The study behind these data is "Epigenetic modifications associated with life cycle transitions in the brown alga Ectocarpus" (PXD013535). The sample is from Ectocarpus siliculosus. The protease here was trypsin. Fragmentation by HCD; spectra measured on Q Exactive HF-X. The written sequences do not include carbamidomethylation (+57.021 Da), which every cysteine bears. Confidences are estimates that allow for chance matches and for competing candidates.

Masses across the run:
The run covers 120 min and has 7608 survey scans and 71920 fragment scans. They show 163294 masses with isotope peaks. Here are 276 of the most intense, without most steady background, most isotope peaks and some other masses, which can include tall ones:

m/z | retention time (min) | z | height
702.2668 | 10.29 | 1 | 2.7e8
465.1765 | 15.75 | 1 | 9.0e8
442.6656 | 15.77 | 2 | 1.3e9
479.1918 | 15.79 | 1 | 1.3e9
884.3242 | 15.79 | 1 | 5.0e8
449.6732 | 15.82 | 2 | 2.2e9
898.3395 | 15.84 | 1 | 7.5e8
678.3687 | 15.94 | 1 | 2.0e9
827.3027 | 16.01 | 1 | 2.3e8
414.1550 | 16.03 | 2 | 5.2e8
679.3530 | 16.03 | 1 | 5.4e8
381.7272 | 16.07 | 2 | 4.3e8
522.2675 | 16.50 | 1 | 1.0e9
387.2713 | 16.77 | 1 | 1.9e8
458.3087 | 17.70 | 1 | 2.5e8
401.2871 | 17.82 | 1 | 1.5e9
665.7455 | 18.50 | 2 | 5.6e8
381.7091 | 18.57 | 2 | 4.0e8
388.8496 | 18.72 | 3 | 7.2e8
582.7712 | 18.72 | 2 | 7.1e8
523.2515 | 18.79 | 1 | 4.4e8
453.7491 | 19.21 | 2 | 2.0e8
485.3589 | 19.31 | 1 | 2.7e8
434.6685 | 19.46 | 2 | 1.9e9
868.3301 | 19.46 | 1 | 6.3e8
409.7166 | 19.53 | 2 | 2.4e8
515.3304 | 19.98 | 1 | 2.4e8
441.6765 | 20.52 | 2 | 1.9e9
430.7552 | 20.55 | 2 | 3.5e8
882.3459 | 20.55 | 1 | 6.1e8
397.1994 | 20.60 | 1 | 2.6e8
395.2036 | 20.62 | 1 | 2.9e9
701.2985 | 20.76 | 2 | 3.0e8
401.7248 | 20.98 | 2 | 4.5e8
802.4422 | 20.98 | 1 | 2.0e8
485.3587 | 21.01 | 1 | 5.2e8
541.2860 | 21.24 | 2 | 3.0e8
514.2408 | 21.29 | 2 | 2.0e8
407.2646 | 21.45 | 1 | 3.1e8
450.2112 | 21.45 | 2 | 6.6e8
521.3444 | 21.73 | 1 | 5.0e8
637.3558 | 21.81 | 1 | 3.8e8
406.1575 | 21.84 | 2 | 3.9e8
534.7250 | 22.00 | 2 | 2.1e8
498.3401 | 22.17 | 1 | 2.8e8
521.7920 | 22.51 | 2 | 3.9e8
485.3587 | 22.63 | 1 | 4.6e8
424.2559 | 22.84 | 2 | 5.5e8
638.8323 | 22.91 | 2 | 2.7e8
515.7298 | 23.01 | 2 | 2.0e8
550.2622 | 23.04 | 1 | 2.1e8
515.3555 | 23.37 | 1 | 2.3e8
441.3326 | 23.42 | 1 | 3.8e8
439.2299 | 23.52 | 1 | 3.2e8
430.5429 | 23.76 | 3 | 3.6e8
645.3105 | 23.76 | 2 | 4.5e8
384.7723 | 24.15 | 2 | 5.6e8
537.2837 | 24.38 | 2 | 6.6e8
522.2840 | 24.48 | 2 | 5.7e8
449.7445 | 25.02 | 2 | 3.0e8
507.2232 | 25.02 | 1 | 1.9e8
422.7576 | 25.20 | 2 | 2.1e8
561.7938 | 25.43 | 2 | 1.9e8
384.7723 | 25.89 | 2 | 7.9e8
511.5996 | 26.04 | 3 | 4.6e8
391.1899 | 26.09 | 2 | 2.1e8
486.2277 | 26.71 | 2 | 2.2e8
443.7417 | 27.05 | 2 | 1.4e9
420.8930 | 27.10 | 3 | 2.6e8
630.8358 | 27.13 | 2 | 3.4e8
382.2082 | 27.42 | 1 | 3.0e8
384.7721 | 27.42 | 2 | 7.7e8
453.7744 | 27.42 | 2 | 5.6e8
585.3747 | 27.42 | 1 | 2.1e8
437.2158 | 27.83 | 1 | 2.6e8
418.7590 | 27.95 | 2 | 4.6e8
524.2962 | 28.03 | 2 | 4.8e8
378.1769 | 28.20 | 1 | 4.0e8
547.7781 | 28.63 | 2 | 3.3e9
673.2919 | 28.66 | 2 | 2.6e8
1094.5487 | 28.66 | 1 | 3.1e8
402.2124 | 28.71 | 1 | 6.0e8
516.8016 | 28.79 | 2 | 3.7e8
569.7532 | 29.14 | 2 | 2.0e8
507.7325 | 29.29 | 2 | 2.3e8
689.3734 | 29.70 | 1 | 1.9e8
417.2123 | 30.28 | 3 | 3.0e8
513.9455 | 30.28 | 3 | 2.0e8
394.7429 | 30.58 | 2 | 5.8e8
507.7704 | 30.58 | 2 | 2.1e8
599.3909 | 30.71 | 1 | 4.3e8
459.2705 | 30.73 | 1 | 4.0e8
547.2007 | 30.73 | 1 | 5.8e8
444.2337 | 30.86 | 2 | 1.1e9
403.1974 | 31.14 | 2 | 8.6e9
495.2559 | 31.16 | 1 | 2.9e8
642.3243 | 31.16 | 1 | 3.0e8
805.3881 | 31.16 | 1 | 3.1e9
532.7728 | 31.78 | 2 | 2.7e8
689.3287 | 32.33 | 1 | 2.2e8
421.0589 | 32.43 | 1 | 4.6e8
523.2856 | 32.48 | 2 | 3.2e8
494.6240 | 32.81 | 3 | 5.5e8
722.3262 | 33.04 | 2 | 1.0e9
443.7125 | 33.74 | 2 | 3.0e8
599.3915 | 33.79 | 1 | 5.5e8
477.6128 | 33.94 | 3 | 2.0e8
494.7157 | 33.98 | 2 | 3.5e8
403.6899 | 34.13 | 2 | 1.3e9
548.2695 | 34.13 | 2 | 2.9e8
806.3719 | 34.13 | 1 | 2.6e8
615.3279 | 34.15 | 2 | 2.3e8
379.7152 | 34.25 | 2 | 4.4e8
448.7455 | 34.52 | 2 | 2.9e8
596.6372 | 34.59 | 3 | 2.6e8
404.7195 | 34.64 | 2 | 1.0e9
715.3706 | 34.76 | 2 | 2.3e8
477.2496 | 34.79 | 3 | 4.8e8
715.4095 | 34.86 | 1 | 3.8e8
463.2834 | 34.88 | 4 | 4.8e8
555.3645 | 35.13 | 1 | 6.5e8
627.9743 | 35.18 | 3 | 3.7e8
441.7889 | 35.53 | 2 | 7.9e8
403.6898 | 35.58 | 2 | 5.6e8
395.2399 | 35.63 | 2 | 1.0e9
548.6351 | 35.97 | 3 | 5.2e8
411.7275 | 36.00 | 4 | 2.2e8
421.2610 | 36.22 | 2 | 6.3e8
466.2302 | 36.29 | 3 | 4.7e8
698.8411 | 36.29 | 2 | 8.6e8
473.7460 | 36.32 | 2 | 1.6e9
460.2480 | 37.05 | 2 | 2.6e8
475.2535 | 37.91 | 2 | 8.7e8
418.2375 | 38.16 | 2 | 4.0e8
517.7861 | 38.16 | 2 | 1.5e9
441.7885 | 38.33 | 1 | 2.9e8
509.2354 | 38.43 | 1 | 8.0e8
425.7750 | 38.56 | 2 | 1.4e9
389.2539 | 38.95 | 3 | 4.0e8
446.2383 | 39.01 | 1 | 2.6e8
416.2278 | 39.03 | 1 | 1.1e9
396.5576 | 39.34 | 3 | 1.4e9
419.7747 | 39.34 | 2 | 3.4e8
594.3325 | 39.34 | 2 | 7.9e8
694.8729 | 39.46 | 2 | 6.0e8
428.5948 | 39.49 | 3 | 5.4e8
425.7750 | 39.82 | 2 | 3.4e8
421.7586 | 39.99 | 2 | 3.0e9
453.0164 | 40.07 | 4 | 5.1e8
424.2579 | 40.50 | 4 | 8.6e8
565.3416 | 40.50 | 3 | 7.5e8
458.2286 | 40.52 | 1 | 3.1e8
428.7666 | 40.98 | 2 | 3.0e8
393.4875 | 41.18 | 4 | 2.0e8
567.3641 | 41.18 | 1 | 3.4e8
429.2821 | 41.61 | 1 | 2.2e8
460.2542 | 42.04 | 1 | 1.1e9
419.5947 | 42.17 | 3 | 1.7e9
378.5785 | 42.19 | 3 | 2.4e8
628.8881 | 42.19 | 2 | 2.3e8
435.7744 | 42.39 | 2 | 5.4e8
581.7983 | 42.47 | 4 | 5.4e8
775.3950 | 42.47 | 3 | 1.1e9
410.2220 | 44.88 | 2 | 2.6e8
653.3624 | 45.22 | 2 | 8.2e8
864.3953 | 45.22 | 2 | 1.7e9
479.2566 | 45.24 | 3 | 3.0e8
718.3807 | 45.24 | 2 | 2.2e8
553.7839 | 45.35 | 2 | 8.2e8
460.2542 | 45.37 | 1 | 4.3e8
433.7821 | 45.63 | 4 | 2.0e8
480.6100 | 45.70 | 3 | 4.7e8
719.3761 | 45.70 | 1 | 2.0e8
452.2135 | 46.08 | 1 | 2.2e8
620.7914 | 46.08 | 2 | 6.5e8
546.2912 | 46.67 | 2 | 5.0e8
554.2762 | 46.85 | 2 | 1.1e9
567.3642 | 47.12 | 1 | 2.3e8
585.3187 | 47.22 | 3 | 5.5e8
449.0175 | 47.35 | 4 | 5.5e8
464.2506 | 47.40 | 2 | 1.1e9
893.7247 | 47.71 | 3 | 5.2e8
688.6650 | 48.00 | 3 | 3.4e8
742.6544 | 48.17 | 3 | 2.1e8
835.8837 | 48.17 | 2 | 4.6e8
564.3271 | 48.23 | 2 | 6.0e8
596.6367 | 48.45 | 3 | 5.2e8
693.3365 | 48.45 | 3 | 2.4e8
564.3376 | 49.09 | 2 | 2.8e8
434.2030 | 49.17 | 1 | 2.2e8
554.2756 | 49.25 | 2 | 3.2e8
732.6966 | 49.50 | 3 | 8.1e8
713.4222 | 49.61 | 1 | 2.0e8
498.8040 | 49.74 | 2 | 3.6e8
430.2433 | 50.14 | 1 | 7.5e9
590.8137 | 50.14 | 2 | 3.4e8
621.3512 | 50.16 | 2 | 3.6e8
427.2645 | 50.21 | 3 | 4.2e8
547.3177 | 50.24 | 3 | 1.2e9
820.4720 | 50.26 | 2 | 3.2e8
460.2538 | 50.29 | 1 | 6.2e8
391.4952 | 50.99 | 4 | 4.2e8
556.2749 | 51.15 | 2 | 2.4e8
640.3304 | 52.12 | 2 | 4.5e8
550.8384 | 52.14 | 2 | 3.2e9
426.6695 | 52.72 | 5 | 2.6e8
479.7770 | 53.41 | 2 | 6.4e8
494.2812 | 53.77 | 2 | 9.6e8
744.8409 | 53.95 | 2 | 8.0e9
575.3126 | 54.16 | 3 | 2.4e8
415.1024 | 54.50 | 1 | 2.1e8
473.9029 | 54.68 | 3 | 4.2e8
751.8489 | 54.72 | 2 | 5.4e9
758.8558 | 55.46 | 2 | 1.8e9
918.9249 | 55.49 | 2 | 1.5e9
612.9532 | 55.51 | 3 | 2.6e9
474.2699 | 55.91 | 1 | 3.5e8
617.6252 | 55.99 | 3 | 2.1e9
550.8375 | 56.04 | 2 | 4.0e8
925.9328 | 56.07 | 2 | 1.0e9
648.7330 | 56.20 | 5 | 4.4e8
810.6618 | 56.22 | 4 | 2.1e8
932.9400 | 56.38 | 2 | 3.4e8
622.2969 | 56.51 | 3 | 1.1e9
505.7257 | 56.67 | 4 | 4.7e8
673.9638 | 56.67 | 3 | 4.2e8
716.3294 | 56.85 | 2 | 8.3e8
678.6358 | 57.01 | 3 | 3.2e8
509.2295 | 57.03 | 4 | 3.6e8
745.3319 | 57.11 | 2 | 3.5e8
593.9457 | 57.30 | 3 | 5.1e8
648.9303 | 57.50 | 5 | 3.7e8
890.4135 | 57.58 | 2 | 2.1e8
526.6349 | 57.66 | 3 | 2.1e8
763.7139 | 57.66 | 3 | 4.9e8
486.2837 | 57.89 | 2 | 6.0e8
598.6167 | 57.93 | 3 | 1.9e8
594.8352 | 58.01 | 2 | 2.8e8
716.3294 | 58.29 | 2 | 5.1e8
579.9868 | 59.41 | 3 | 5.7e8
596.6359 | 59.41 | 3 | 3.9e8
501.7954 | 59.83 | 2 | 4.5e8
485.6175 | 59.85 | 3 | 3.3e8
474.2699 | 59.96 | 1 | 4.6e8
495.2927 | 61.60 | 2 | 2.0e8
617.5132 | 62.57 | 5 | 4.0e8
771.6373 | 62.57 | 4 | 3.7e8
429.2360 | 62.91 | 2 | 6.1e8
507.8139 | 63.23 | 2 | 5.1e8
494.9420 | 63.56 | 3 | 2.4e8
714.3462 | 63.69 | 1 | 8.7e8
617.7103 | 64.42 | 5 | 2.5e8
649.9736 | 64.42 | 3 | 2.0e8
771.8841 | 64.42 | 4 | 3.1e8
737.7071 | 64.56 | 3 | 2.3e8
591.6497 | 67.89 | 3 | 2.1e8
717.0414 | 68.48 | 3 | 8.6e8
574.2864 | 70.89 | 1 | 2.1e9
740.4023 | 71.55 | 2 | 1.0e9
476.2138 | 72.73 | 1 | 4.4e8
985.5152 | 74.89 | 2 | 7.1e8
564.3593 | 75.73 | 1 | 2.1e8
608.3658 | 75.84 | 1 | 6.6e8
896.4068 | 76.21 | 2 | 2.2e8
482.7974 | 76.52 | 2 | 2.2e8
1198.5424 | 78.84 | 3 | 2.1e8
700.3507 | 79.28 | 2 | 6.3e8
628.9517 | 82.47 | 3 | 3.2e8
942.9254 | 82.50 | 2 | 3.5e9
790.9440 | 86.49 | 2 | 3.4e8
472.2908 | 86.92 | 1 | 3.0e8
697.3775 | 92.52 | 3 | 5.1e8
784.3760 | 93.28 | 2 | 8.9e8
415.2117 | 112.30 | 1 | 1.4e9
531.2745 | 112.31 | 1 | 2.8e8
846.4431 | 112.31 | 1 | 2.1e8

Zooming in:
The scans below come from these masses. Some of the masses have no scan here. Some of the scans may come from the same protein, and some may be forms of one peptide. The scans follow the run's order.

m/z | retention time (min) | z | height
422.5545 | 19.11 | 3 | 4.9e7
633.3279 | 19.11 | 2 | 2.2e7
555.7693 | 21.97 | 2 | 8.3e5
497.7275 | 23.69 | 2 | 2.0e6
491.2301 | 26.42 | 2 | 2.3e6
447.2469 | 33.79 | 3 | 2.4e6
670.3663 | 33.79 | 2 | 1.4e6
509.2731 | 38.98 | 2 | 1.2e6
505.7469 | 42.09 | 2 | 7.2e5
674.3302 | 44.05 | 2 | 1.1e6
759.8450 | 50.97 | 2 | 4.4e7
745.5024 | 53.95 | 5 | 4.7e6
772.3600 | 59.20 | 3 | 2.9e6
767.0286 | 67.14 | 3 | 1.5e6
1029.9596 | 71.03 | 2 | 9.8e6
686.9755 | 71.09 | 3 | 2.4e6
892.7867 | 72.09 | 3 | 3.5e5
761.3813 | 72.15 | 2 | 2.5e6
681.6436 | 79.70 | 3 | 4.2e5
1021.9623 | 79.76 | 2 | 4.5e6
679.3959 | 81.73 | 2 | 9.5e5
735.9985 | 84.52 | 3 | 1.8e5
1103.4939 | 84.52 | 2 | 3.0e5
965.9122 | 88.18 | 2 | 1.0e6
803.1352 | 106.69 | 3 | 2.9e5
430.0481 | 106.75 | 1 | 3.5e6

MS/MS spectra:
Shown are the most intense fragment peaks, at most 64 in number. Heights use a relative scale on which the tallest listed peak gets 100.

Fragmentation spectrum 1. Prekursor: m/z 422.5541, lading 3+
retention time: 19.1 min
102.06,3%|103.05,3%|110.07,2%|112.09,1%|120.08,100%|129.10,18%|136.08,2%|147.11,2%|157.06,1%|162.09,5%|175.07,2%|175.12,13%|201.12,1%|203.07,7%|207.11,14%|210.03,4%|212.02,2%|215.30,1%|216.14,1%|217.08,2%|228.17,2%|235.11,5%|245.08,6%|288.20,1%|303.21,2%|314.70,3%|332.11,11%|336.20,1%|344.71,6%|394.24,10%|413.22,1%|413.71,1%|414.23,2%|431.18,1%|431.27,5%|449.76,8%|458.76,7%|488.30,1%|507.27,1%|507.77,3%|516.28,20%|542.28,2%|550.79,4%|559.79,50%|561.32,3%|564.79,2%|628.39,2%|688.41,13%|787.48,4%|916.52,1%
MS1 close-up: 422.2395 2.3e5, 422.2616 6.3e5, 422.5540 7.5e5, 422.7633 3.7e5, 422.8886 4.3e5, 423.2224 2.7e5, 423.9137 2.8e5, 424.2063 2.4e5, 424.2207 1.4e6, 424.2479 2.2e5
Peptide: FSDEVKEQKR, confident, 99%
Ions assigned:
mz,ion
102.06,imm(E)
112.09,imm(R-NH3)
120.08,imm(F)
175.07,SD-CO internal
175.12,y1
203.07,SD internal
207.11,a2
217.08,DE-CO internal
228.17,VK internal
235.11,b2
245.08,DE internal
303.21,y2
332.11,SDE internal
336.20,y5-NH3 2+
344.71,y5 2+
394.24,y6 2+
431.18,SDEV internal
431.27,y3
449.76,y7-H2O 2+
458.76,y7 2+
507.27,y8-H2O 2+
507.77,y8-NH3 2+
516.28,y8 2+
550.79,y9-H2O 2+
559.79,y9 2+
688.41,y5
787.48,y6
916.52,y7

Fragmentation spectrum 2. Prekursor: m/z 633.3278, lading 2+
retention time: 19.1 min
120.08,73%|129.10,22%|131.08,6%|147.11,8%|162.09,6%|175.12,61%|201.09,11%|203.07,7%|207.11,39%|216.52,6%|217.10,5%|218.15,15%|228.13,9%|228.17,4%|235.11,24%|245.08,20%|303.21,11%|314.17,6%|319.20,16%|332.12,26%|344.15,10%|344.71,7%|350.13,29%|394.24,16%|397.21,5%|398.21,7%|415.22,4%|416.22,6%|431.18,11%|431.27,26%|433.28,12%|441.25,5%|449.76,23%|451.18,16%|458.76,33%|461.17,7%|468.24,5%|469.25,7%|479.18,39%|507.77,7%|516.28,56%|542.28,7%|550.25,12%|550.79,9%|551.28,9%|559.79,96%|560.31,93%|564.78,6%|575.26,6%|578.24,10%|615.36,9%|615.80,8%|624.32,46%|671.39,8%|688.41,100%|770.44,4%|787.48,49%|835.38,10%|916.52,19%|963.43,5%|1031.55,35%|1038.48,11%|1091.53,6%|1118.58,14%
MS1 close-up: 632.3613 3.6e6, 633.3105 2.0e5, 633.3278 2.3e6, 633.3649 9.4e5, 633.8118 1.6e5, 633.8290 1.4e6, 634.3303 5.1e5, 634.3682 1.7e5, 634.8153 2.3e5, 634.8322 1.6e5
The same neutral mass as scan 1, in a different charge state and at about the same time. Shared peaks include that scan's y5, y5 2+, y6, y6 2+, y7, y7 2+, y8 2+ and y9 2+.
Peptide: FSDEVKEQKR, confident, 99%
Ions assigned:
mz,ion
120.08,imm(F)
175.12,y1
203.07,SD internal
207.11,a2
217.10,b2-H2O
228.17,VK internal
235.11,b2
245.08,DE internal
303.21,y2
344.15,DEV internal
344.71,y5 2+
350.13,b3
394.24,y6 2+
431.18,SDEV internal
431.27,y3
449.76,y7-H2O 2+
451.18,a4
458.76,y7 2+
461.17,b4-H2O
479.18,b4
507.77,y8-NH3 2+
516.28,y8 2+
550.25,a5
550.79,y9-H2O 2+
551.28,y9-NH3 2+
559.79,y9 2+
578.24,b5
624.32,precursor-H2O 2+
671.39,y5-NH3
688.41,y5
787.48,y6
835.38,b7
916.52,y7
1031.55,y8
1118.58,y9

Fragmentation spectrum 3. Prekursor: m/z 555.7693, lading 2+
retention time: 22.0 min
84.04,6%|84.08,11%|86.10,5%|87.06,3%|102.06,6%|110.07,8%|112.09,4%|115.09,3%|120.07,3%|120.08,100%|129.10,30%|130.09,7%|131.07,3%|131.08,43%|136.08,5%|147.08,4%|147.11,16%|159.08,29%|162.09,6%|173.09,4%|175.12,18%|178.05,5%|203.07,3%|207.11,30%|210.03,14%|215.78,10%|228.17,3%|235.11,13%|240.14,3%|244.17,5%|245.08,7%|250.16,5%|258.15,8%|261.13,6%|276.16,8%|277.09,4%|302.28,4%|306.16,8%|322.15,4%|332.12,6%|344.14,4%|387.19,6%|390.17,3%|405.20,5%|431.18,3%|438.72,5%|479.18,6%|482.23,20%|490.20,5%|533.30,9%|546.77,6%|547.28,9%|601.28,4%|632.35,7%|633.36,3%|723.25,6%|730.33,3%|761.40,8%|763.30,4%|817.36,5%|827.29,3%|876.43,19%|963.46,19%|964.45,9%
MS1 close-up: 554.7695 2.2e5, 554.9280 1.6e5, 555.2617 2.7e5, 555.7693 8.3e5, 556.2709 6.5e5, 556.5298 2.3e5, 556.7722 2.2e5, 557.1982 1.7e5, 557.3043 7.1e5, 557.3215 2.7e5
Against scan 1, the neutral mass is about 155.12 Da lighter. Shared peaks include that scan's b2. Moved by the same mass, divided by the ion's charge: that scan's y3 to 276.16 (y2 here), y5 to 533.30 (y4 here), y6 to 632.35 (y5 here), y7 to 761.40 (y6 here), y8 2+ to 438.72 (y7 2+ here).
Peptide: FSDEVKEQ(+0.98)K, confident, 99%
Ions assigned:
mz,ion
84.04,imm(E-H2O)
84.08,imm(K-NH3)
102.06,imm(E)
120.08,imm(F)
129.10,y1-H2O
130.09,y1-NH3
147.11,y1
203.07,SD internal
207.11,a2
228.17,VK internal
235.11,b2
245.08,DE internal
258.15,y4-H2O 2+
276.16,y2
332.12,b3-H2O
344.14,DEV internal
387.19,y3-H2O
405.20,y3
431.18,SDEV internal
438.72,y7 2+
479.18,b4
482.23,y8 2+
533.30,y4
546.77,precursor-H2O 2+
632.35,y5
761.40,y6
817.36,b7-H2O
876.43,y7
963.46,y8

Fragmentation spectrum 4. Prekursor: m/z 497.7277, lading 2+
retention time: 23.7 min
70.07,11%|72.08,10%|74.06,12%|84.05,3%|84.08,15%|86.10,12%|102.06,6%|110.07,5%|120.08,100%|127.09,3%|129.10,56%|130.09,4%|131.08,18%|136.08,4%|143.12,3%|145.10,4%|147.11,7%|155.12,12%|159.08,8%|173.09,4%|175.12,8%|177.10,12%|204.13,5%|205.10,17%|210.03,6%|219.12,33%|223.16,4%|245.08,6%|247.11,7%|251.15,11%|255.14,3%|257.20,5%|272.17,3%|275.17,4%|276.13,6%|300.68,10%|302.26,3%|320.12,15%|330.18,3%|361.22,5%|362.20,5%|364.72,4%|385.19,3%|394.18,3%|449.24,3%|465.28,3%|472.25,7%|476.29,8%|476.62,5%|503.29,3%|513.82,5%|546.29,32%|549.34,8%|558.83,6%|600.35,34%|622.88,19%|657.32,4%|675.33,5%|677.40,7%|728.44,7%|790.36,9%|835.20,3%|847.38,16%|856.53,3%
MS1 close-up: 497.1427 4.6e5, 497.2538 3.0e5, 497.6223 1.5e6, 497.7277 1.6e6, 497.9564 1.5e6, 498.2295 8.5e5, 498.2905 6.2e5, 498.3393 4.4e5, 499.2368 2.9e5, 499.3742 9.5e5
Peptide: FGDEPSSAGK, confident, 99%
Ions assigned:
mz,ion
70.07,imm(P)
84.05,imm(E-H2O)
84.08,imm(K-NH3)
102.06,imm(E)
120.08,imm(F)
129.10,y1-H2O
130.09,y1-NH3
147.11,y1
177.10,a2
204.13,y2
205.10,b2
275.17,y3
320.12,b3
362.20,y4
449.24,y5
546.29,y6
657.32,y7-H2O
675.33,y7
790.36,y8
847.38,y9
Looks chimeric with: M(+15.99)VFAGIKKPAERK, charge 3, m/z 497.62; its peaks: b2 247.11, b3 394.18, y4 503.29, y5 600.35, y6 728.44

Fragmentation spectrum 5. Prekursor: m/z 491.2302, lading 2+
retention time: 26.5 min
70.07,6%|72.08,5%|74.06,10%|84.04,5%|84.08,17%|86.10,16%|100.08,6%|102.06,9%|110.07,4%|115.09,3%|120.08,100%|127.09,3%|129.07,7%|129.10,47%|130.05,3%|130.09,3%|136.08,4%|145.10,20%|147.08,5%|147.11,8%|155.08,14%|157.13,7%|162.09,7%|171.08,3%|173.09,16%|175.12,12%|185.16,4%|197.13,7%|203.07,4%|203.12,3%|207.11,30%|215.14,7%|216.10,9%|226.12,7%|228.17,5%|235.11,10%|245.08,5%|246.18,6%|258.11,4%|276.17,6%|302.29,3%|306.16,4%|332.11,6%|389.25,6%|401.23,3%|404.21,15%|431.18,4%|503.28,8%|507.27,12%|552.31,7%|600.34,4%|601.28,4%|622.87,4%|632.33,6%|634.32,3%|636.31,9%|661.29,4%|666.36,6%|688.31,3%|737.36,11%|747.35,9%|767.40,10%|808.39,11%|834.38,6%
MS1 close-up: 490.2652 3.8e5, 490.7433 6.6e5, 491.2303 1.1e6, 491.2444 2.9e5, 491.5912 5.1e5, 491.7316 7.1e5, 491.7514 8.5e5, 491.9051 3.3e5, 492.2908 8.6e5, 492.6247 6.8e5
Relative to scan 1, the neutral mass is about 284.19 Da lighter. Shared peaks include scan 1's b2. Shifted by that mass: scan 1's y3 to 147.08 (y1 here), y5 to 404.21 (y3 here), y6 to 503.28 (y4 here), y7 to 632.33 (y5 here).
Peptide: FSDEVKEQ, probable, 95%
Ions assigned:
mz,ion
72.08,imm(V)
84.04,imm(E-H2O)
84.08,imm(K-NH3)
102.06,imm(E)
120.08,imm(F)
129.07,y1-H2O
130.05,y1-NH3
147.08,y1
207.11,a2
235.11,b2
258.11,y2-H2O
332.11,SDE internal
404.21,y3
431.18,SDEV internal
503.28,y4
632.33,y5
747.35,y6
834.38,y7

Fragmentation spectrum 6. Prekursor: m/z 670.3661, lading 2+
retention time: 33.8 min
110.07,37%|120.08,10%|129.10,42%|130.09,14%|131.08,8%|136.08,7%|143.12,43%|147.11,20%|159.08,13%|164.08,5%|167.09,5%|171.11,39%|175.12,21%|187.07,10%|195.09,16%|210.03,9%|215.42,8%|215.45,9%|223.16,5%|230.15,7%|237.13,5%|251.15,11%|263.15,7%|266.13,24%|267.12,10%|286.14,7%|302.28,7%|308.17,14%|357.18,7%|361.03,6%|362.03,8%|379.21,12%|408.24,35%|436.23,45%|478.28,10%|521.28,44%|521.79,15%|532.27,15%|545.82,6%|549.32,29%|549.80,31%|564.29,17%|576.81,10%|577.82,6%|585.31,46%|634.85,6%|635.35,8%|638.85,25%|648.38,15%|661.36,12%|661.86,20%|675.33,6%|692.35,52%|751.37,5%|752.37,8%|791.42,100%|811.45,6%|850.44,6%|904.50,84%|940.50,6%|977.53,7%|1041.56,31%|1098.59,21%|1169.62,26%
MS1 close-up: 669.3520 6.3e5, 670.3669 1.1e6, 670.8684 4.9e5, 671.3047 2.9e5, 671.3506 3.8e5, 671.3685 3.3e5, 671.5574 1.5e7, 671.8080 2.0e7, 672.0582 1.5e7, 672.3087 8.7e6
Peptide: AVAGHLVQQNFR, confident, 99%
Ions assigned:
mz,ion
110.07,imm(H)
120.08,imm(F)
143.12,a2
167.09,GH-CO internal
171.11,b2
175.12,y1
195.09,GH internal
223.16,HL-CO internal
251.15,HL internal
266.13,AGH internal
308.17,GHL internal
379.21,AGHL internal
408.24,a5
436.23,b5
521.28,y8 2+
549.32,b6
549.80,y9 2+
564.29,y4
576.81,y10-NH3 2+
585.31,y10 2+
634.85,y11 2+
635.35,y11 2+ iso1
648.38,b7
661.36,precursor-H2O 2+
661.86,precursor-NH3 2+
675.33,y5-NH3
692.35,y5
791.42,y6
904.50,b9
1041.56,y8
1098.59,y9
1169.62,y10

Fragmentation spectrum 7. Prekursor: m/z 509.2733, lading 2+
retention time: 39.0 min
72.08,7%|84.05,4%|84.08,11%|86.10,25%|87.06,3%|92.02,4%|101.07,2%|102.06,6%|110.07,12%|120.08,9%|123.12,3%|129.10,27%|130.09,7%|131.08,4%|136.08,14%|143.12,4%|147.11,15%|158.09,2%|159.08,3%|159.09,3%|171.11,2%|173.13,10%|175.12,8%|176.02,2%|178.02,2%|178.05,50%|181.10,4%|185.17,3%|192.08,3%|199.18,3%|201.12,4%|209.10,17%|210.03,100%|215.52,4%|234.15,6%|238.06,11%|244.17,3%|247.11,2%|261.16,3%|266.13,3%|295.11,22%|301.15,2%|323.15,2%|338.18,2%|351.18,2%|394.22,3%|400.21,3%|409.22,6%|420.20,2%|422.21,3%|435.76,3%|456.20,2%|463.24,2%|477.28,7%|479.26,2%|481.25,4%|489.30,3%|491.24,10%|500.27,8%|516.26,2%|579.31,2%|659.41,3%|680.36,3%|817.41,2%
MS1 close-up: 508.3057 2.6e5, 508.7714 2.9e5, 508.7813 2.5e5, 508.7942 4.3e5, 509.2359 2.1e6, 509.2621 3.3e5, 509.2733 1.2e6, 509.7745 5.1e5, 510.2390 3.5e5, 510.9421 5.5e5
Peptide: M(+15.99)PNGLAALSK, likely, 75%; or SLHTLFGDK, unlikely, 5%
More than one sequence is compatible with the scan.
Ions assigned under the best match:
mz,ion
84.08,imm(K-NH3)
86.10,imm(L/I)
87.06,imm(N)
129.10,y1-H2O
130.09,y1-NH3
147.11,y1
234.15,y2
435.76,y9 2+
477.28,precursor-CH4SO 2+
489.30,y5
500.27,precursor-H2O 2+
659.41,y7

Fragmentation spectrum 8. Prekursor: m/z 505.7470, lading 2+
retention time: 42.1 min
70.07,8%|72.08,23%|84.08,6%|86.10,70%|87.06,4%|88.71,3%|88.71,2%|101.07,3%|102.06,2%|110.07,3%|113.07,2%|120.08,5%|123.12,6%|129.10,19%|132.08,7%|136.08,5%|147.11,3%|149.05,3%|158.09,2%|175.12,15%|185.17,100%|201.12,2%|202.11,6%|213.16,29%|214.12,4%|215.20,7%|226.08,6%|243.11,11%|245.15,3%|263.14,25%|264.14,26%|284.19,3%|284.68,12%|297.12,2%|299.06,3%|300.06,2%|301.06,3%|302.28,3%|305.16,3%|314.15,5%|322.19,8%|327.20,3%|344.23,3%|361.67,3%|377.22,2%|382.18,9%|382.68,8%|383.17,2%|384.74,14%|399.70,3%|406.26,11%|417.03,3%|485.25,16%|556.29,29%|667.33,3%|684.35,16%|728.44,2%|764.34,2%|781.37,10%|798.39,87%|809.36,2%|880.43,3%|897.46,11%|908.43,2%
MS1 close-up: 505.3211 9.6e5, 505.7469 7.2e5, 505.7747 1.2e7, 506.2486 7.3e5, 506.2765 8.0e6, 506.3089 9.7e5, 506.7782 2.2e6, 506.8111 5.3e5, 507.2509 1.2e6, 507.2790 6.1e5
Peptide: no reliable match
Part of the spectrum fits: LVNQAYFR, charge 2, m/z 505.78; its peaks: y1 175.12, b2 213.16, y2 322.19, b3 327.20, y3 485.25, y4 556.29, y5 684.35, y6 798.39, y7 897.46

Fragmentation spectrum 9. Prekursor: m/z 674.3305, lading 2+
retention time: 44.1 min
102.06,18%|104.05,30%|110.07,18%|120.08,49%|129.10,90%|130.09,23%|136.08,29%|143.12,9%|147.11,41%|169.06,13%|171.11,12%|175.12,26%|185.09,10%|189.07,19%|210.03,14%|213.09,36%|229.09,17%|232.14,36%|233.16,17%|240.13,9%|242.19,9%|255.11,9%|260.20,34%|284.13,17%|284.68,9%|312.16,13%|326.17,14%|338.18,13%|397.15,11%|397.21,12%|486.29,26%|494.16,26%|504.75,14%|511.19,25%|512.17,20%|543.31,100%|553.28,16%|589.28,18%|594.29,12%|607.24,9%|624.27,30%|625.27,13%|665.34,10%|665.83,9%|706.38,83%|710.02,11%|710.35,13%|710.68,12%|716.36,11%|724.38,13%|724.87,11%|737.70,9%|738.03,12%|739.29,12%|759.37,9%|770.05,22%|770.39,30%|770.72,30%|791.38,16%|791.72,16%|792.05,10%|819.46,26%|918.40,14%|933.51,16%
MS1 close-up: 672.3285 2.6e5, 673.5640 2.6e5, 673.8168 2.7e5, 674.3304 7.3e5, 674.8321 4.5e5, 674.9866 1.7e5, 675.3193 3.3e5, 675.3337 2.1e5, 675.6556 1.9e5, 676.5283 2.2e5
Peptide: EGGGNNLYGPELK, confident, 99%
Ions assigned:
mz,ion
102.06,a1
129.10,y1-H2O
130.09,y1-NH3
136.08,imm(Y)
147.11,y1
169.06,b2-H2O
229.09,GGN internal
242.19,y2-H2O
260.20,y2
284.13,GPE internal
397.15,b5-H2O
397.21,GPEL internal
486.29,y4
511.19,b6-H2O
512.17,b6-NH3
543.31,y5
624.27,b7-H2O
706.38,y6
819.46,y7
933.51,y8

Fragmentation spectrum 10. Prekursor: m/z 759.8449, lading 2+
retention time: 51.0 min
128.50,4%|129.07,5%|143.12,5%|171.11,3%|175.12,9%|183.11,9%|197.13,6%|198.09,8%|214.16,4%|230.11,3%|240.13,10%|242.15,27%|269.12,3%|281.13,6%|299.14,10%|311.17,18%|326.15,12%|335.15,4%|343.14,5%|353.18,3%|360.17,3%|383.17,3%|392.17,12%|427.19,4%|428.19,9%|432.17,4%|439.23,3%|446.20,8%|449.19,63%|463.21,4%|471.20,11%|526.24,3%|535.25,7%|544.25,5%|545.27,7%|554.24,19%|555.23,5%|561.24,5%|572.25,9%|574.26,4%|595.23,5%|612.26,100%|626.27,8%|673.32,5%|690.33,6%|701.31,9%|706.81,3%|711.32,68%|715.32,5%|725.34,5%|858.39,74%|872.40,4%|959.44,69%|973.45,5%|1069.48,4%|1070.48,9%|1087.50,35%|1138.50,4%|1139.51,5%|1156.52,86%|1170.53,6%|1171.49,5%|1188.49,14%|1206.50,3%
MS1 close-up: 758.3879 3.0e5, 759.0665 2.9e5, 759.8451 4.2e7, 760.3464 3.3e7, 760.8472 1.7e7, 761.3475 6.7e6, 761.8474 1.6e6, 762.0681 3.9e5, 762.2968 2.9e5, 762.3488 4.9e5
Peptide: no reliable match

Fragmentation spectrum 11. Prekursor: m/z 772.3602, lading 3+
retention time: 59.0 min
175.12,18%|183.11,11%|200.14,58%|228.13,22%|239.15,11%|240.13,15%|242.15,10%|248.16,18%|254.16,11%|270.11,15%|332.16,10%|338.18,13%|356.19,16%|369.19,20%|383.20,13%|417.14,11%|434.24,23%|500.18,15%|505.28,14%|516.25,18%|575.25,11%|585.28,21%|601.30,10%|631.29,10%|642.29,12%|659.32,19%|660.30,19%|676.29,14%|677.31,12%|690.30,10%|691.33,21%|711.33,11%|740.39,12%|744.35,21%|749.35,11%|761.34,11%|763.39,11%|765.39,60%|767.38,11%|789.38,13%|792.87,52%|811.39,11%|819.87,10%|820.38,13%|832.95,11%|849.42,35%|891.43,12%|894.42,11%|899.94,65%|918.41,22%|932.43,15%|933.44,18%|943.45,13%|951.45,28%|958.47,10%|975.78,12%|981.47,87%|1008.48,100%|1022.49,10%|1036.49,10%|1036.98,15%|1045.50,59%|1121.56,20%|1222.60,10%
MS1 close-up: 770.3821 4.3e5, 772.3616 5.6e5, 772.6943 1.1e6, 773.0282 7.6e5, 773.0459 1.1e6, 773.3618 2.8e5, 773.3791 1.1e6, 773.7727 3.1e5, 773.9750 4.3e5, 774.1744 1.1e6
Peptide: QKEGSFPGDM(+15.99)TLGGEPYAWTK, confident, 99%
Ions assigned:
mz,ion
228.13,LGG internal
239.15,b2-H2O
240.13,b2-NH3
248.16,y2
270.11,PGD internal
332.16,SFP internal
383.20,y6 2+
417.14,PGDM(+15.99) internal
434.24,y3
505.28,y4
659.32,b6-H2O
660.30,b6-NH3
677.31,b6
711.33,b14 2+
765.39,y6
819.87,y15 2+
820.38,y15 2+ iso1
894.42,y7
932.43,b18-H2O 2+
933.44,y8-H2O
951.45,y8
1008.48,y9
1121.56,y10
1222.60,y11

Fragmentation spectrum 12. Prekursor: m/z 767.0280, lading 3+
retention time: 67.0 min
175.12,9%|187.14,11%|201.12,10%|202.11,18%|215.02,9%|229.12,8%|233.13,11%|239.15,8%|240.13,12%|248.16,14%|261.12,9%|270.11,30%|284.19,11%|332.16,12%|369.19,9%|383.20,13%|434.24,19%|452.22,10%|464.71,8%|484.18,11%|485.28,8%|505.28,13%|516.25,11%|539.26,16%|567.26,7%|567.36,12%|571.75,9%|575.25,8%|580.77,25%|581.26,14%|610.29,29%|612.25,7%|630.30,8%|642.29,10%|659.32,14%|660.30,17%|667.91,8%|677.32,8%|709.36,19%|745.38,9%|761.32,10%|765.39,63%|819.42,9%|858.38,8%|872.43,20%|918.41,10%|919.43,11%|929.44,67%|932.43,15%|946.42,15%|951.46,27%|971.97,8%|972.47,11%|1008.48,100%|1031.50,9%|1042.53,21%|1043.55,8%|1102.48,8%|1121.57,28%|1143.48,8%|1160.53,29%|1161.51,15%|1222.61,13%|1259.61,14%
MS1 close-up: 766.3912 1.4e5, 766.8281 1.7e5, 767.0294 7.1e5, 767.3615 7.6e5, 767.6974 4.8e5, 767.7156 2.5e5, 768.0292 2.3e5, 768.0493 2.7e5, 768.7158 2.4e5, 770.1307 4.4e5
Compared with scan 11, the neutral mass is about 16.00 Da lighter. Recurring here: scan 11's y3, y4, y6, y6 2+, y8, y9, y10 and y11.
Peptide: QKEGSFPGDMTLGGEPYAWTK, confident, 99%
Ions assigned:
mz,ion
233.13,PY-CO internal
239.15,b2-H2O
240.13,b2-NH3
248.16,y2
261.12,PY internal
270.11,PGD internal
332.16,SFP internal
383.20,y6 2+
434.24,y3
464.71,b9-H2O 2+
505.28,y4
659.32,b6-H2O
660.30,b6-NH3
677.32,b6
765.39,y6
946.42,b9
951.46,y8
1008.48,y9
1121.57,y10
1222.61,y11

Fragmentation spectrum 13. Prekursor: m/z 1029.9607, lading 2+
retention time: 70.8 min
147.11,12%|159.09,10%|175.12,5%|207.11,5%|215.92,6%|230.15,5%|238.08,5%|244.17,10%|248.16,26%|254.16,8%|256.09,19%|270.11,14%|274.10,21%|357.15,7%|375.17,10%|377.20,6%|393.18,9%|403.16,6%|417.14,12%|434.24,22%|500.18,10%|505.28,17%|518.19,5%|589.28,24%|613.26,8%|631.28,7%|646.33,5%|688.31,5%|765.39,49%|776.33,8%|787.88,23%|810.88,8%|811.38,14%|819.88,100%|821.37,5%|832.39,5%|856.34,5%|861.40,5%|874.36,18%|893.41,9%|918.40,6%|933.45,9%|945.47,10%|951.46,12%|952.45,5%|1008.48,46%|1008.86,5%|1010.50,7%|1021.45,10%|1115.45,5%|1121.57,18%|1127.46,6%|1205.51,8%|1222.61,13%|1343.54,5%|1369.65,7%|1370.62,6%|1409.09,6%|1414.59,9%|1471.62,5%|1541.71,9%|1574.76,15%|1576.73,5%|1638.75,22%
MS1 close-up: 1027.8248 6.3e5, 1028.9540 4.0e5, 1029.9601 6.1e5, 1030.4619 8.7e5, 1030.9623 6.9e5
Against scan 11, this peptide measures about 256.15 Da lighter. Shared peaks include that scan's y3, y4, y6, y8, y9, y10, y11 and y15 2+.
Peptide: EGSFPGDM(+15.99)TLGGEPYAWTK, confident, 99%
Ions assigned:
mz,ion
147.11,y1
159.09,imm(W)
230.15,y2-H2O
248.16,y2
256.09,b3-H2O
270.11,PGD internal
274.10,b3
403.16,b4-H2O
417.14,PGDM(+15.99) internal
434.24,y3
505.28,y4
518.19,PGDM(+15.99)T internal
631.28,PGDM(+15.99)TL internal
765.39,y6
787.88,y15-CH4SO 2+
810.88,y15-H2O 2+
811.38,y15-H2O 2+ iso1
819.88,y15 2+
874.36,b9-CH4SO
893.41,y16 2+
933.45,y8-H2O
951.46,y8
1008.48,y9
1021.45,precursor-NH3 2+
1121.57,y10
1222.61,y11
1369.65,y12
1638.75,y15

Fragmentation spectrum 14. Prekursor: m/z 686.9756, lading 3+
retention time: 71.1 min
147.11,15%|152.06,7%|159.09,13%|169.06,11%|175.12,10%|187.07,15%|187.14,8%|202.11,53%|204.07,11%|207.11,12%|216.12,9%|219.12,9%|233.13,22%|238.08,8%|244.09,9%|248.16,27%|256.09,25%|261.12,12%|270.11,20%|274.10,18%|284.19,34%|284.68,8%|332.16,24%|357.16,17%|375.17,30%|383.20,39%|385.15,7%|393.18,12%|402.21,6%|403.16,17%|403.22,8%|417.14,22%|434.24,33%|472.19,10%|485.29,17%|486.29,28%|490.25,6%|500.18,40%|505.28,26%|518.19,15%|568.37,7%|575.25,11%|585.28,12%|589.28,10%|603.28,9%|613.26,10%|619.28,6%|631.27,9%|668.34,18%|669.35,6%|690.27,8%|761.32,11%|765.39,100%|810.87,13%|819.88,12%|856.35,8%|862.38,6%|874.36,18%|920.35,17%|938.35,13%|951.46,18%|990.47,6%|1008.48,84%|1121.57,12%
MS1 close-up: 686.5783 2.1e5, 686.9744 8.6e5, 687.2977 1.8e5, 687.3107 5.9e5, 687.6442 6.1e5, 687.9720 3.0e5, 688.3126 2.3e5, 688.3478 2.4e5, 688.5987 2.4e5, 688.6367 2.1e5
Same neutral mass as scan 13, in a different charge state and at about the same time. Shared peaks include scan 13's y2, y3, y4, y6, y8, y9, y10 and y15 2+.
Peptide: EGSFPGDM(+15.99)TLGGEPYAWTK, confident, 99%
Ions assigned:
mz,ion
147.11,y1
159.09,imm(W)
169.06,b2-H2O
187.07,b2
233.13,PY-CO internal
244.09,GGE internal
248.16,y2
256.09,b3-H2O
261.12,PY internal
270.11,PGD internal
274.10,b3
332.16,SFP internal
383.20,y6 2+
403.16,b4-H2O
417.14,PGDM(+15.99) internal
434.24,y3
505.28,y4
518.19,PGDM(+15.99)T internal
575.25,b6
619.28,PYAWT internal
631.27,PGDM(+15.99)TL internal
668.34,y5
690.27,b7
765.39,y6
810.87,y15-H2O 2+
819.88,y15 2+
874.36,b9-CH4SO
920.35,b9-H2O
938.35,b9
951.46,y8
990.47,y9-H2O
1008.48,y9
1121.57,y10

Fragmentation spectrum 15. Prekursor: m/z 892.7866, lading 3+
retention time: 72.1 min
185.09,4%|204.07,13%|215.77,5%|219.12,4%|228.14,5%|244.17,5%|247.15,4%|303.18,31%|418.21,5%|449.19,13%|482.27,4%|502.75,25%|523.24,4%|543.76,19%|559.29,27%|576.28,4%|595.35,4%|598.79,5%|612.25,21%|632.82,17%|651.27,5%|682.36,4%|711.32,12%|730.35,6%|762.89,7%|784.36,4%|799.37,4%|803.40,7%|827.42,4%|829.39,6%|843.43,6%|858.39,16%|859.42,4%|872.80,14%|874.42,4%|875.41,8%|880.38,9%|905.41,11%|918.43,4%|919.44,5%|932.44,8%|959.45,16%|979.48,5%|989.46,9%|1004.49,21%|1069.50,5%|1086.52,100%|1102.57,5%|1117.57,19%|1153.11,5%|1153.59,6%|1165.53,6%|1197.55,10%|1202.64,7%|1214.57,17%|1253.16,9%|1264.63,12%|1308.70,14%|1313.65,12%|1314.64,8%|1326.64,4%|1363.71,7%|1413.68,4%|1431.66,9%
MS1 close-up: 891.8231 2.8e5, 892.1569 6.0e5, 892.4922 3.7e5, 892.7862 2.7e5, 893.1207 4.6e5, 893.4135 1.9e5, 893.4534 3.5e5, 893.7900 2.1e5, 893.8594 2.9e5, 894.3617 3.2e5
Peptide: CYGK(+14.02)PDAVVLFVVQPGETNAVDQR, confident, 99%
Ions assigned:
mz,ion
228.14,VQ internal
303.18,y2
418.21,y3
502.75,b9 2+
523.24,b4
543.76,y10 2+
559.29,b10 2+
595.35,PDAVVL internal
598.79,y11-H2O 2+
632.82,b11 2+
682.36,b12 2+
803.40,y7
905.41,b8
932.44,y8
979.48,b18-NH3 2+
989.46,y9
1004.49,b9
1069.50,y10-NH3
1086.52,y10
1117.57,b10
1197.55,y11-NH3
1214.57,y11
1264.63,b11
1313.65,y12
1363.71,b12

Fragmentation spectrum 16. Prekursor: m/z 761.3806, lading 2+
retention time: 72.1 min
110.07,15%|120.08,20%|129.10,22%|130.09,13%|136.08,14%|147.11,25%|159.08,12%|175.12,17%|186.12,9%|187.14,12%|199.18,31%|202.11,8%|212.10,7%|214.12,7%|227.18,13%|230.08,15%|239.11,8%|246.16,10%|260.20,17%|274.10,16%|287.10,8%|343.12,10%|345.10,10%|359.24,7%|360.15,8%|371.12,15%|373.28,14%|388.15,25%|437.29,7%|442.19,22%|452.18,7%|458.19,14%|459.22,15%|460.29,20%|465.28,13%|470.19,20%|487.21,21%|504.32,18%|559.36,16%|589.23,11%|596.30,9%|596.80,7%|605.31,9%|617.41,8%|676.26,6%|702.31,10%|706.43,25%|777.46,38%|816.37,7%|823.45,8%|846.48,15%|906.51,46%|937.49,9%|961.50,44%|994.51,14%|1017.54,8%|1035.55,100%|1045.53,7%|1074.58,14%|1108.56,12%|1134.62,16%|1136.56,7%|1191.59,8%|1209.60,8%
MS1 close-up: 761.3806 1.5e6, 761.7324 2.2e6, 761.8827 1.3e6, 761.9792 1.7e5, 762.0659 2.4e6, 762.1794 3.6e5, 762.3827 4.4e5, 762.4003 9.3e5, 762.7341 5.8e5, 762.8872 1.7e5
Peptide: no confident match
Part of the spectrum fits: IITHPNFNGNTLDNDIMLIK, charge 3, m/z 761.73; its peaks: y1 147.11, b2 227.18, y2 260.20, y3 373.28, b4 465.28, y4 504.32, y5 617.41, b7 823.45, y7 846.48, b8 937.49, y8 961.50, b9 994.51, y9 1074.58, b10 1108.56, b11 1209.60

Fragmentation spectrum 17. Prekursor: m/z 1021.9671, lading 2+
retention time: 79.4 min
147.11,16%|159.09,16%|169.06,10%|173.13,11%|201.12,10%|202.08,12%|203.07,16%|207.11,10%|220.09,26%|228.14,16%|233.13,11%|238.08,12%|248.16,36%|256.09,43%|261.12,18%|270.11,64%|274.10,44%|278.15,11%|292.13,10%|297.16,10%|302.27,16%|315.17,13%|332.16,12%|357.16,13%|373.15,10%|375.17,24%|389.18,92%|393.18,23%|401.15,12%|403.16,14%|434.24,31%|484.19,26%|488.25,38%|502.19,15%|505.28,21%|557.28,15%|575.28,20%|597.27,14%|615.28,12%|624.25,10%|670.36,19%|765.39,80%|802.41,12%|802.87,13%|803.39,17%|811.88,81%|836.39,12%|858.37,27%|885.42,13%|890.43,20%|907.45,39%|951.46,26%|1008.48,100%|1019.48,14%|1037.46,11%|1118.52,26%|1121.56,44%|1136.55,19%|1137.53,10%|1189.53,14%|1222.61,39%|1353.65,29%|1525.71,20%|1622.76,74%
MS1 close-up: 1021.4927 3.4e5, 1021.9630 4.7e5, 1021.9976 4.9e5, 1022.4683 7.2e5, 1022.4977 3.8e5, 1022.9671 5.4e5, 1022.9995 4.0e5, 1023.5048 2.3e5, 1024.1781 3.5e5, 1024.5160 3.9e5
Relative to scan 14, this peptide measures about 15.99 Da lighter. Shared peaks include that scan's y1, y2, y3, y4, y6, y8, y9 and y10. Shifted by that mass, divided by the ion's charge: scan 14's y15 2+ to 811.88.
Peptide: EGSFPGDMTLGGEPYAWTK, confident, 99%
Ions assigned:
mz,ion
147.11,y1
159.09,imm(W)
169.06,b2-H2O
228.14,LGG internal
233.13,PY-CO internal
248.16,y2
256.09,b3-H2O
261.12,PY internal
270.11,PGD internal
274.10,b3
292.13,GSF internal
332.16,SFP internal
389.18,GSFP internal
401.15,PGDM internal
403.16,b4-H2O
434.24,y3
488.25,y4-NH3
505.28,y4
615.28,PGDMTL internal
765.39,y6
802.87,y15-H2O 2+
811.88,y15 2+
885.42,y16 2+
951.46,y8
1008.48,y9
1121.56,y10
1222.61,y11
1353.65,y12
1525.71,y14
1622.76,y15

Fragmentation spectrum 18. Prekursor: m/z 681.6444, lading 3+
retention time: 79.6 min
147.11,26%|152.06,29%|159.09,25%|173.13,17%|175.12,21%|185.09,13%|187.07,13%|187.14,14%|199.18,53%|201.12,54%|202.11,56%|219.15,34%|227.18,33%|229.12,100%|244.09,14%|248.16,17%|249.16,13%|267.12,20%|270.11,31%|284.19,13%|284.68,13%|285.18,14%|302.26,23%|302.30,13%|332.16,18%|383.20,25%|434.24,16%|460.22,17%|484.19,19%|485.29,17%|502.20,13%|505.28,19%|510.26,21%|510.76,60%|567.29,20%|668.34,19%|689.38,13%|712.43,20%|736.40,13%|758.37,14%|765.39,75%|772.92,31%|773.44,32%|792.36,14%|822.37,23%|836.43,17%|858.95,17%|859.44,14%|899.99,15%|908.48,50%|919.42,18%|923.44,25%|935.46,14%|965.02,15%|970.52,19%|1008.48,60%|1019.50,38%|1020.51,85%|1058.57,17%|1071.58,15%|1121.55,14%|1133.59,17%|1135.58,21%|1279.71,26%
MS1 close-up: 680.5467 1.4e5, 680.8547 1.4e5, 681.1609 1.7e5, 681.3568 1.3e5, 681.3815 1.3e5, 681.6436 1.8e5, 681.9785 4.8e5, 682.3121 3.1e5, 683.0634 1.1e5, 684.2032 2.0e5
Same neutral mass as scan 17, at another charge and at about the same time. The peaks in common include scan 17's y1, y2, y3, y4, y6, y9 and y10.
Peptide: EGSFPGDMTLGGEPYAWTK, confident, 99%
Ions assigned:
mz,ion
147.11,y1
159.09,imm(W)
187.07,b2
248.16,y2
383.20,y6 2+
434.24,y3
505.28,y4
668.34,y5
765.39,y6
1008.48,y9
1121.55,y10

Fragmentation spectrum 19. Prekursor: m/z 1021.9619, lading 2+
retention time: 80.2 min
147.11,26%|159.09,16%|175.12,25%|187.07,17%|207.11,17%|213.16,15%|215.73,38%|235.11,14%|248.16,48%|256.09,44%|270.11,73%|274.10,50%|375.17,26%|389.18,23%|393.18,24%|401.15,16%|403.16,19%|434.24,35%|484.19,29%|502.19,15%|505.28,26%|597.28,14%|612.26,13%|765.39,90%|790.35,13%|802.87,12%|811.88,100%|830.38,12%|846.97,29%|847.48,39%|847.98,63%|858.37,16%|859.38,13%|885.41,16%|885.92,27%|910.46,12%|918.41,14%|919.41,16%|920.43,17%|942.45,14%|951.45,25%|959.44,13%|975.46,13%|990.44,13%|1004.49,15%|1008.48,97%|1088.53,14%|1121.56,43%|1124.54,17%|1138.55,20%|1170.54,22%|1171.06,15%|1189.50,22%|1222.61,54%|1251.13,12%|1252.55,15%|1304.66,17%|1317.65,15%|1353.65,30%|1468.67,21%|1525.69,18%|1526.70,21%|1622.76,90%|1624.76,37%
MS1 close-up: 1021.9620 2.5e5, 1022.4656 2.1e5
The same neutral mass as scan 18, in a different charge state. Recurring here: scan 18's b2, y1, y2, y3, y4, y6, y9 and y10.
Peptide: EGSFPGDMTLGGEPYAWTK, confident, 99%
Ions assigned:
mz,ion
147.11,y1
159.09,imm(W)
187.07,b2
248.16,y2
256.09,b3-H2O
270.11,PGD internal
274.10,b3
389.18,GSFP internal
401.15,PGDM internal
403.16,b4-H2O
434.24,y3
502.19,PGDMT internal
505.28,y4
765.39,y6
802.87,y15-H2O 2+
811.88,y15 2+
885.41,y16 2+
885.92,y16 2+ iso1
951.45,y8
1008.48,y9
1121.56,y10
1222.61,y11
1353.65,y12
1468.67,y13
1525.69,y14
1526.70,y14 iso1
1622.76,y15

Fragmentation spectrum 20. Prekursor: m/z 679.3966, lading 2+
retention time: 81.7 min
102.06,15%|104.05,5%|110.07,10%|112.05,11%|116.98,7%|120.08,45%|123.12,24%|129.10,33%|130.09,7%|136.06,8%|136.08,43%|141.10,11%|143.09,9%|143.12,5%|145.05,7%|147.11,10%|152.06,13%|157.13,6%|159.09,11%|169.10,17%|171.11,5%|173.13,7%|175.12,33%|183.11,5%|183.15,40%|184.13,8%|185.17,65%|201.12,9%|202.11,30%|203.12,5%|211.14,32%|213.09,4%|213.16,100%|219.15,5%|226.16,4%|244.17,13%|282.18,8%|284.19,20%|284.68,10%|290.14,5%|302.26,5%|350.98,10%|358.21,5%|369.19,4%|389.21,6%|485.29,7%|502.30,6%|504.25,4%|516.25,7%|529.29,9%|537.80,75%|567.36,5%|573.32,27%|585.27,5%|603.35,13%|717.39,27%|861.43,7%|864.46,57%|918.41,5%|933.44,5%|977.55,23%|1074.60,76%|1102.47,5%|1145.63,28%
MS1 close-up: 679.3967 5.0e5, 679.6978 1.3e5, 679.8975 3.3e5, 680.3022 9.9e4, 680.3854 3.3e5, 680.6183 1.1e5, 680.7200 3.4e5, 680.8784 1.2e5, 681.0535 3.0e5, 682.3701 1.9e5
Peptide: VLAPLFNTLVDR, confident, 99%
Ions assigned:
mz,ion
120.08,imm(F)
141.10,AP-CO internal
169.10,AP internal
175.12,y1
183.15,PL-CO internal
185.17,a2
211.14,PL internal
213.16,b2
282.18,LAP internal
284.19,b3
290.14,y2
358.21,PLF internal
389.21,y3
502.30,y4
529.29,y9-NH3 2+
537.80,y9 2+
573.32,y10 2+
603.35,y5
717.39,y6
864.46,y7
977.55,y8
1074.60,y9
1145.63,y10

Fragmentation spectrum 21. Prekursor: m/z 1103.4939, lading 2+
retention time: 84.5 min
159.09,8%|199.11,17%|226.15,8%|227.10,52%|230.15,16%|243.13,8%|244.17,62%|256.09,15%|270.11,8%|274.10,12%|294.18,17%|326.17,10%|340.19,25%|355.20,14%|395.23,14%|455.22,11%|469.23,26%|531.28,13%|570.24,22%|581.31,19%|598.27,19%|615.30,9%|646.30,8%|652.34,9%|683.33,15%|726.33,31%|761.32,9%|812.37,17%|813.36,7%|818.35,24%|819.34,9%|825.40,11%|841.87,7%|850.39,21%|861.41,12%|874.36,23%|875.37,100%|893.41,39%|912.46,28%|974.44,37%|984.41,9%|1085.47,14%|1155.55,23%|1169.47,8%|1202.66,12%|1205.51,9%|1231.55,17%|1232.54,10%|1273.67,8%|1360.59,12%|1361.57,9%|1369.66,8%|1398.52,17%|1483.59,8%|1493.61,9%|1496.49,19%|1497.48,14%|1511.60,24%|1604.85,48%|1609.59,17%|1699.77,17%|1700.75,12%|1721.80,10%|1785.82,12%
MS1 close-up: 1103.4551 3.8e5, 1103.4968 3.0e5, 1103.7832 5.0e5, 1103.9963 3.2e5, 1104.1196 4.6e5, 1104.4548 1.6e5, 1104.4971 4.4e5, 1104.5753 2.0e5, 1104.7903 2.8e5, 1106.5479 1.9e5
Relative to scan 13, this peptide measures about 147.07 Da heavier. The peaks in common include that scan's b3. Shifted by that mass: that scan's y1 to 294.18 (y2 here), y2 to 395.23 (y3 here), y3 to 581.31 (y4 here), y4 to 652.34 (y5 here), y6 to 912.46 (y7 here).
Peptide: EGSFPGDM(+15.99)TLGGEPYAWTKF, probable, 90%
Ions assigned:
mz,ion
159.09,imm(W)
256.09,b3-H2O
274.10,b3
294.18,y2
395.23,y3
581.31,y4
652.34,y5
861.41,y16-CH4SO 2+
874.36,b9-CH4SO
893.41,y16 2+
912.46,y7
1155.55,y10
1785.82,y16

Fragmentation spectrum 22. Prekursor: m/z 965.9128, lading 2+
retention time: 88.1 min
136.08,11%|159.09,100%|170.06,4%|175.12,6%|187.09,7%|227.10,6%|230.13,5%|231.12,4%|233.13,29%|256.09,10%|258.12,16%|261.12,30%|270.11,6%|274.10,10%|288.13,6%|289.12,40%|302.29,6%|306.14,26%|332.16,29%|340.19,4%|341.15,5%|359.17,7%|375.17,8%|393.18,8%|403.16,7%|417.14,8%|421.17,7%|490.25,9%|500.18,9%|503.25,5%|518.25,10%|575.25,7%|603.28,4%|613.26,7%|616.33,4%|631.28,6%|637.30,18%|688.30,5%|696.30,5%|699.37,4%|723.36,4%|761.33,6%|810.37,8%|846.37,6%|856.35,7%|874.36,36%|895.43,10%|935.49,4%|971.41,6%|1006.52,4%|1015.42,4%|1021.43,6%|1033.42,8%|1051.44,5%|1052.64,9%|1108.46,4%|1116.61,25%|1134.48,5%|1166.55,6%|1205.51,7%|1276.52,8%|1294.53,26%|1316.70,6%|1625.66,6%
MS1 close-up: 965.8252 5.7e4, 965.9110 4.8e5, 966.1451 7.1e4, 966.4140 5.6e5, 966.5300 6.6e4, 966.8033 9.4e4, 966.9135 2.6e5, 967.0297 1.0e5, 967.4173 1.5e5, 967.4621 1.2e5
Against scan 14, this peptide measures about 128.09 Da lighter. Recurring here: scan 14's b3 and b6. Moved by the same mass: that scan's y3 to 306.14 (y2 here), y6 to 637.30 (y5 here).
Peptide: EGSFPGDM(+15.99)TLGGEPYAWT, probable, 90%
Ions assigned:
mz,ion
136.08,imm(Y)
159.09,imm(W)
256.09,b3-H2O
270.11,PGD internal
274.10,b3
288.13,y2-H2O
306.14,y2
332.16,SFP internal
341.15,GGEP internal
359.17,y3-H2O
393.18,a4
403.16,b4-H2O
421.17,b4
575.25,b6
631.28,PGDM(+15.99)TL internal
637.30,y5
874.36,b9-CH4SO
1033.42,b10-H2O
1051.44,b10
1108.46,b11
1276.52,b13-H2O
1294.53,b13

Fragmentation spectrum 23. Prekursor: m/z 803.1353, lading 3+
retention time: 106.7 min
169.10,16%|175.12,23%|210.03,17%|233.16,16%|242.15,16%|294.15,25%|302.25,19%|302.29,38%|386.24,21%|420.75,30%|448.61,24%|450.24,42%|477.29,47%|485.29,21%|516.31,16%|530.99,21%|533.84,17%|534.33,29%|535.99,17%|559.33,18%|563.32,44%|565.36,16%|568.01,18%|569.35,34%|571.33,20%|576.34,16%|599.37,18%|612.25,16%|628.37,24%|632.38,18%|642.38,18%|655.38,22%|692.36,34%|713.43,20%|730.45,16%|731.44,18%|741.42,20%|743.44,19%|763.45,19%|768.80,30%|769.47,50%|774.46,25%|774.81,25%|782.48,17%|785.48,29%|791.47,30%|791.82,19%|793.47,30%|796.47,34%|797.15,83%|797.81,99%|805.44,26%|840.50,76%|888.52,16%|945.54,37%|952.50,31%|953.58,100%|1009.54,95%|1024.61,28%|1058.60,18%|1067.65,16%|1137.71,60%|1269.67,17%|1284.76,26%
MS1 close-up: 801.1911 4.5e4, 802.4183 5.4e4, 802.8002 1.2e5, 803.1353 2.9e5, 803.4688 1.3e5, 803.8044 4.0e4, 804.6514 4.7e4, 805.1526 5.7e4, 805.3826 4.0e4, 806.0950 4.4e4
Peptide: IPALGLFQIIAFIGFLEIGVM(+15.99)K selected as M+1, confident, 99%
Ions assigned:
mz,ion
242.15,ALG internal
294.15,y2
386.24,y4-CH4SO
450.24,y4
563.32,y5
565.36,b6
628.37,y6-CH4SO
692.36,y6
805.44,y7
840.50,b8
888.52,y8-CH4SO
945.54,y9-CH4SO
952.50,y8
953.58,b9
1009.54,y9
1137.71,b11
1269.67,y11
1284.76,b12

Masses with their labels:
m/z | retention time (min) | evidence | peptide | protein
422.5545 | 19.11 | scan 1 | FSDEVKEQKR | LHCP27
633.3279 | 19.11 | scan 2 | FSDEVKEQKR | LHCP27
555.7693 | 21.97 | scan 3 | FSDEVKEQ(+0.98)K | LHCP27
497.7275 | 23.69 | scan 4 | FGDEPSSAGK | GSS
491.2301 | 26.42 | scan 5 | FSDEVKEQ | LHCP27
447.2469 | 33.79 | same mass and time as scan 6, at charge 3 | AVAGHLVQQNFR | LHCP27
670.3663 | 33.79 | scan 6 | AVAGHLVQQNFR | LHCP27
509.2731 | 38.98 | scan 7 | M(+15.99)PNGLAALSK (uncertain) | LHCP27, if the peptide is right
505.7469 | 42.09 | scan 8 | unlabelled | -
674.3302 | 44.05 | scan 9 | EGGGNNLYGPELK | GSS
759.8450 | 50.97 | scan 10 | unlabelled | -
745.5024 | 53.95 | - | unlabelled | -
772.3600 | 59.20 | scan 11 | QKEGSFPGDM(+15.99)TLGGEPYAWTK | LHCP27
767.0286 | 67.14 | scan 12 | QKEGSFPGDMTLGGEPYAWTK | LHCP27
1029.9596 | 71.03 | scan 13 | EGSFPGDM(+15.99)TLGGEPYAWTK | LHCP27
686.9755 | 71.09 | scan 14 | EGSFPGDM(+15.99)TLGGEPYAWTK | LHCP27
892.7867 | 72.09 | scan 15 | CYGK(+14.02)PDAVVLFVVQPGETNAVDQR | GSS
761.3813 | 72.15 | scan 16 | unlabelled | -
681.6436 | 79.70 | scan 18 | EGSFPGDMTLGGEPYAWTK | LHCP27
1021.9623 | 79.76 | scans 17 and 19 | EGSFPGDMTLGGEPYAWTK | LHCP27
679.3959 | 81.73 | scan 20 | VLAPLFNTLVDR | GSS
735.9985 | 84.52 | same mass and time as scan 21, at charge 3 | EGSFPGDM(+15.99)TLGGEPYAWTKF | LHCP27
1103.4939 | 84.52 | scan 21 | EGSFPGDM(+15.99)TLGGEPYAWTKF | LHCP27
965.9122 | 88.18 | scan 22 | EGSFPGDM(+15.99)TLGGEPYAWT | LHCP27
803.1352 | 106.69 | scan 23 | IPALGLFQIIAFIGFLEIGVM(+15.99)K selected as M+1 | LHCP27
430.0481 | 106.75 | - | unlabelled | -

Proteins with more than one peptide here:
- Scans 1, 2, 3, 5, 6, 11, 12, 13, 14, 17, 18, 19, 21, 22 and 23: 9 peptides of Light harvesting complex protein (LHCP27, D7FKU2). These scans cover residues 3-14 and 40-92 of its 133 residues. Scan 7 may belong here too.
- Scans 4, 9, 15 and 20: 4 peptides of Glutathione synthetase (GSS, D8LRH4). These scans cover residues 64-75, 170-179, 226-249 and 397-409 of its 510 residues.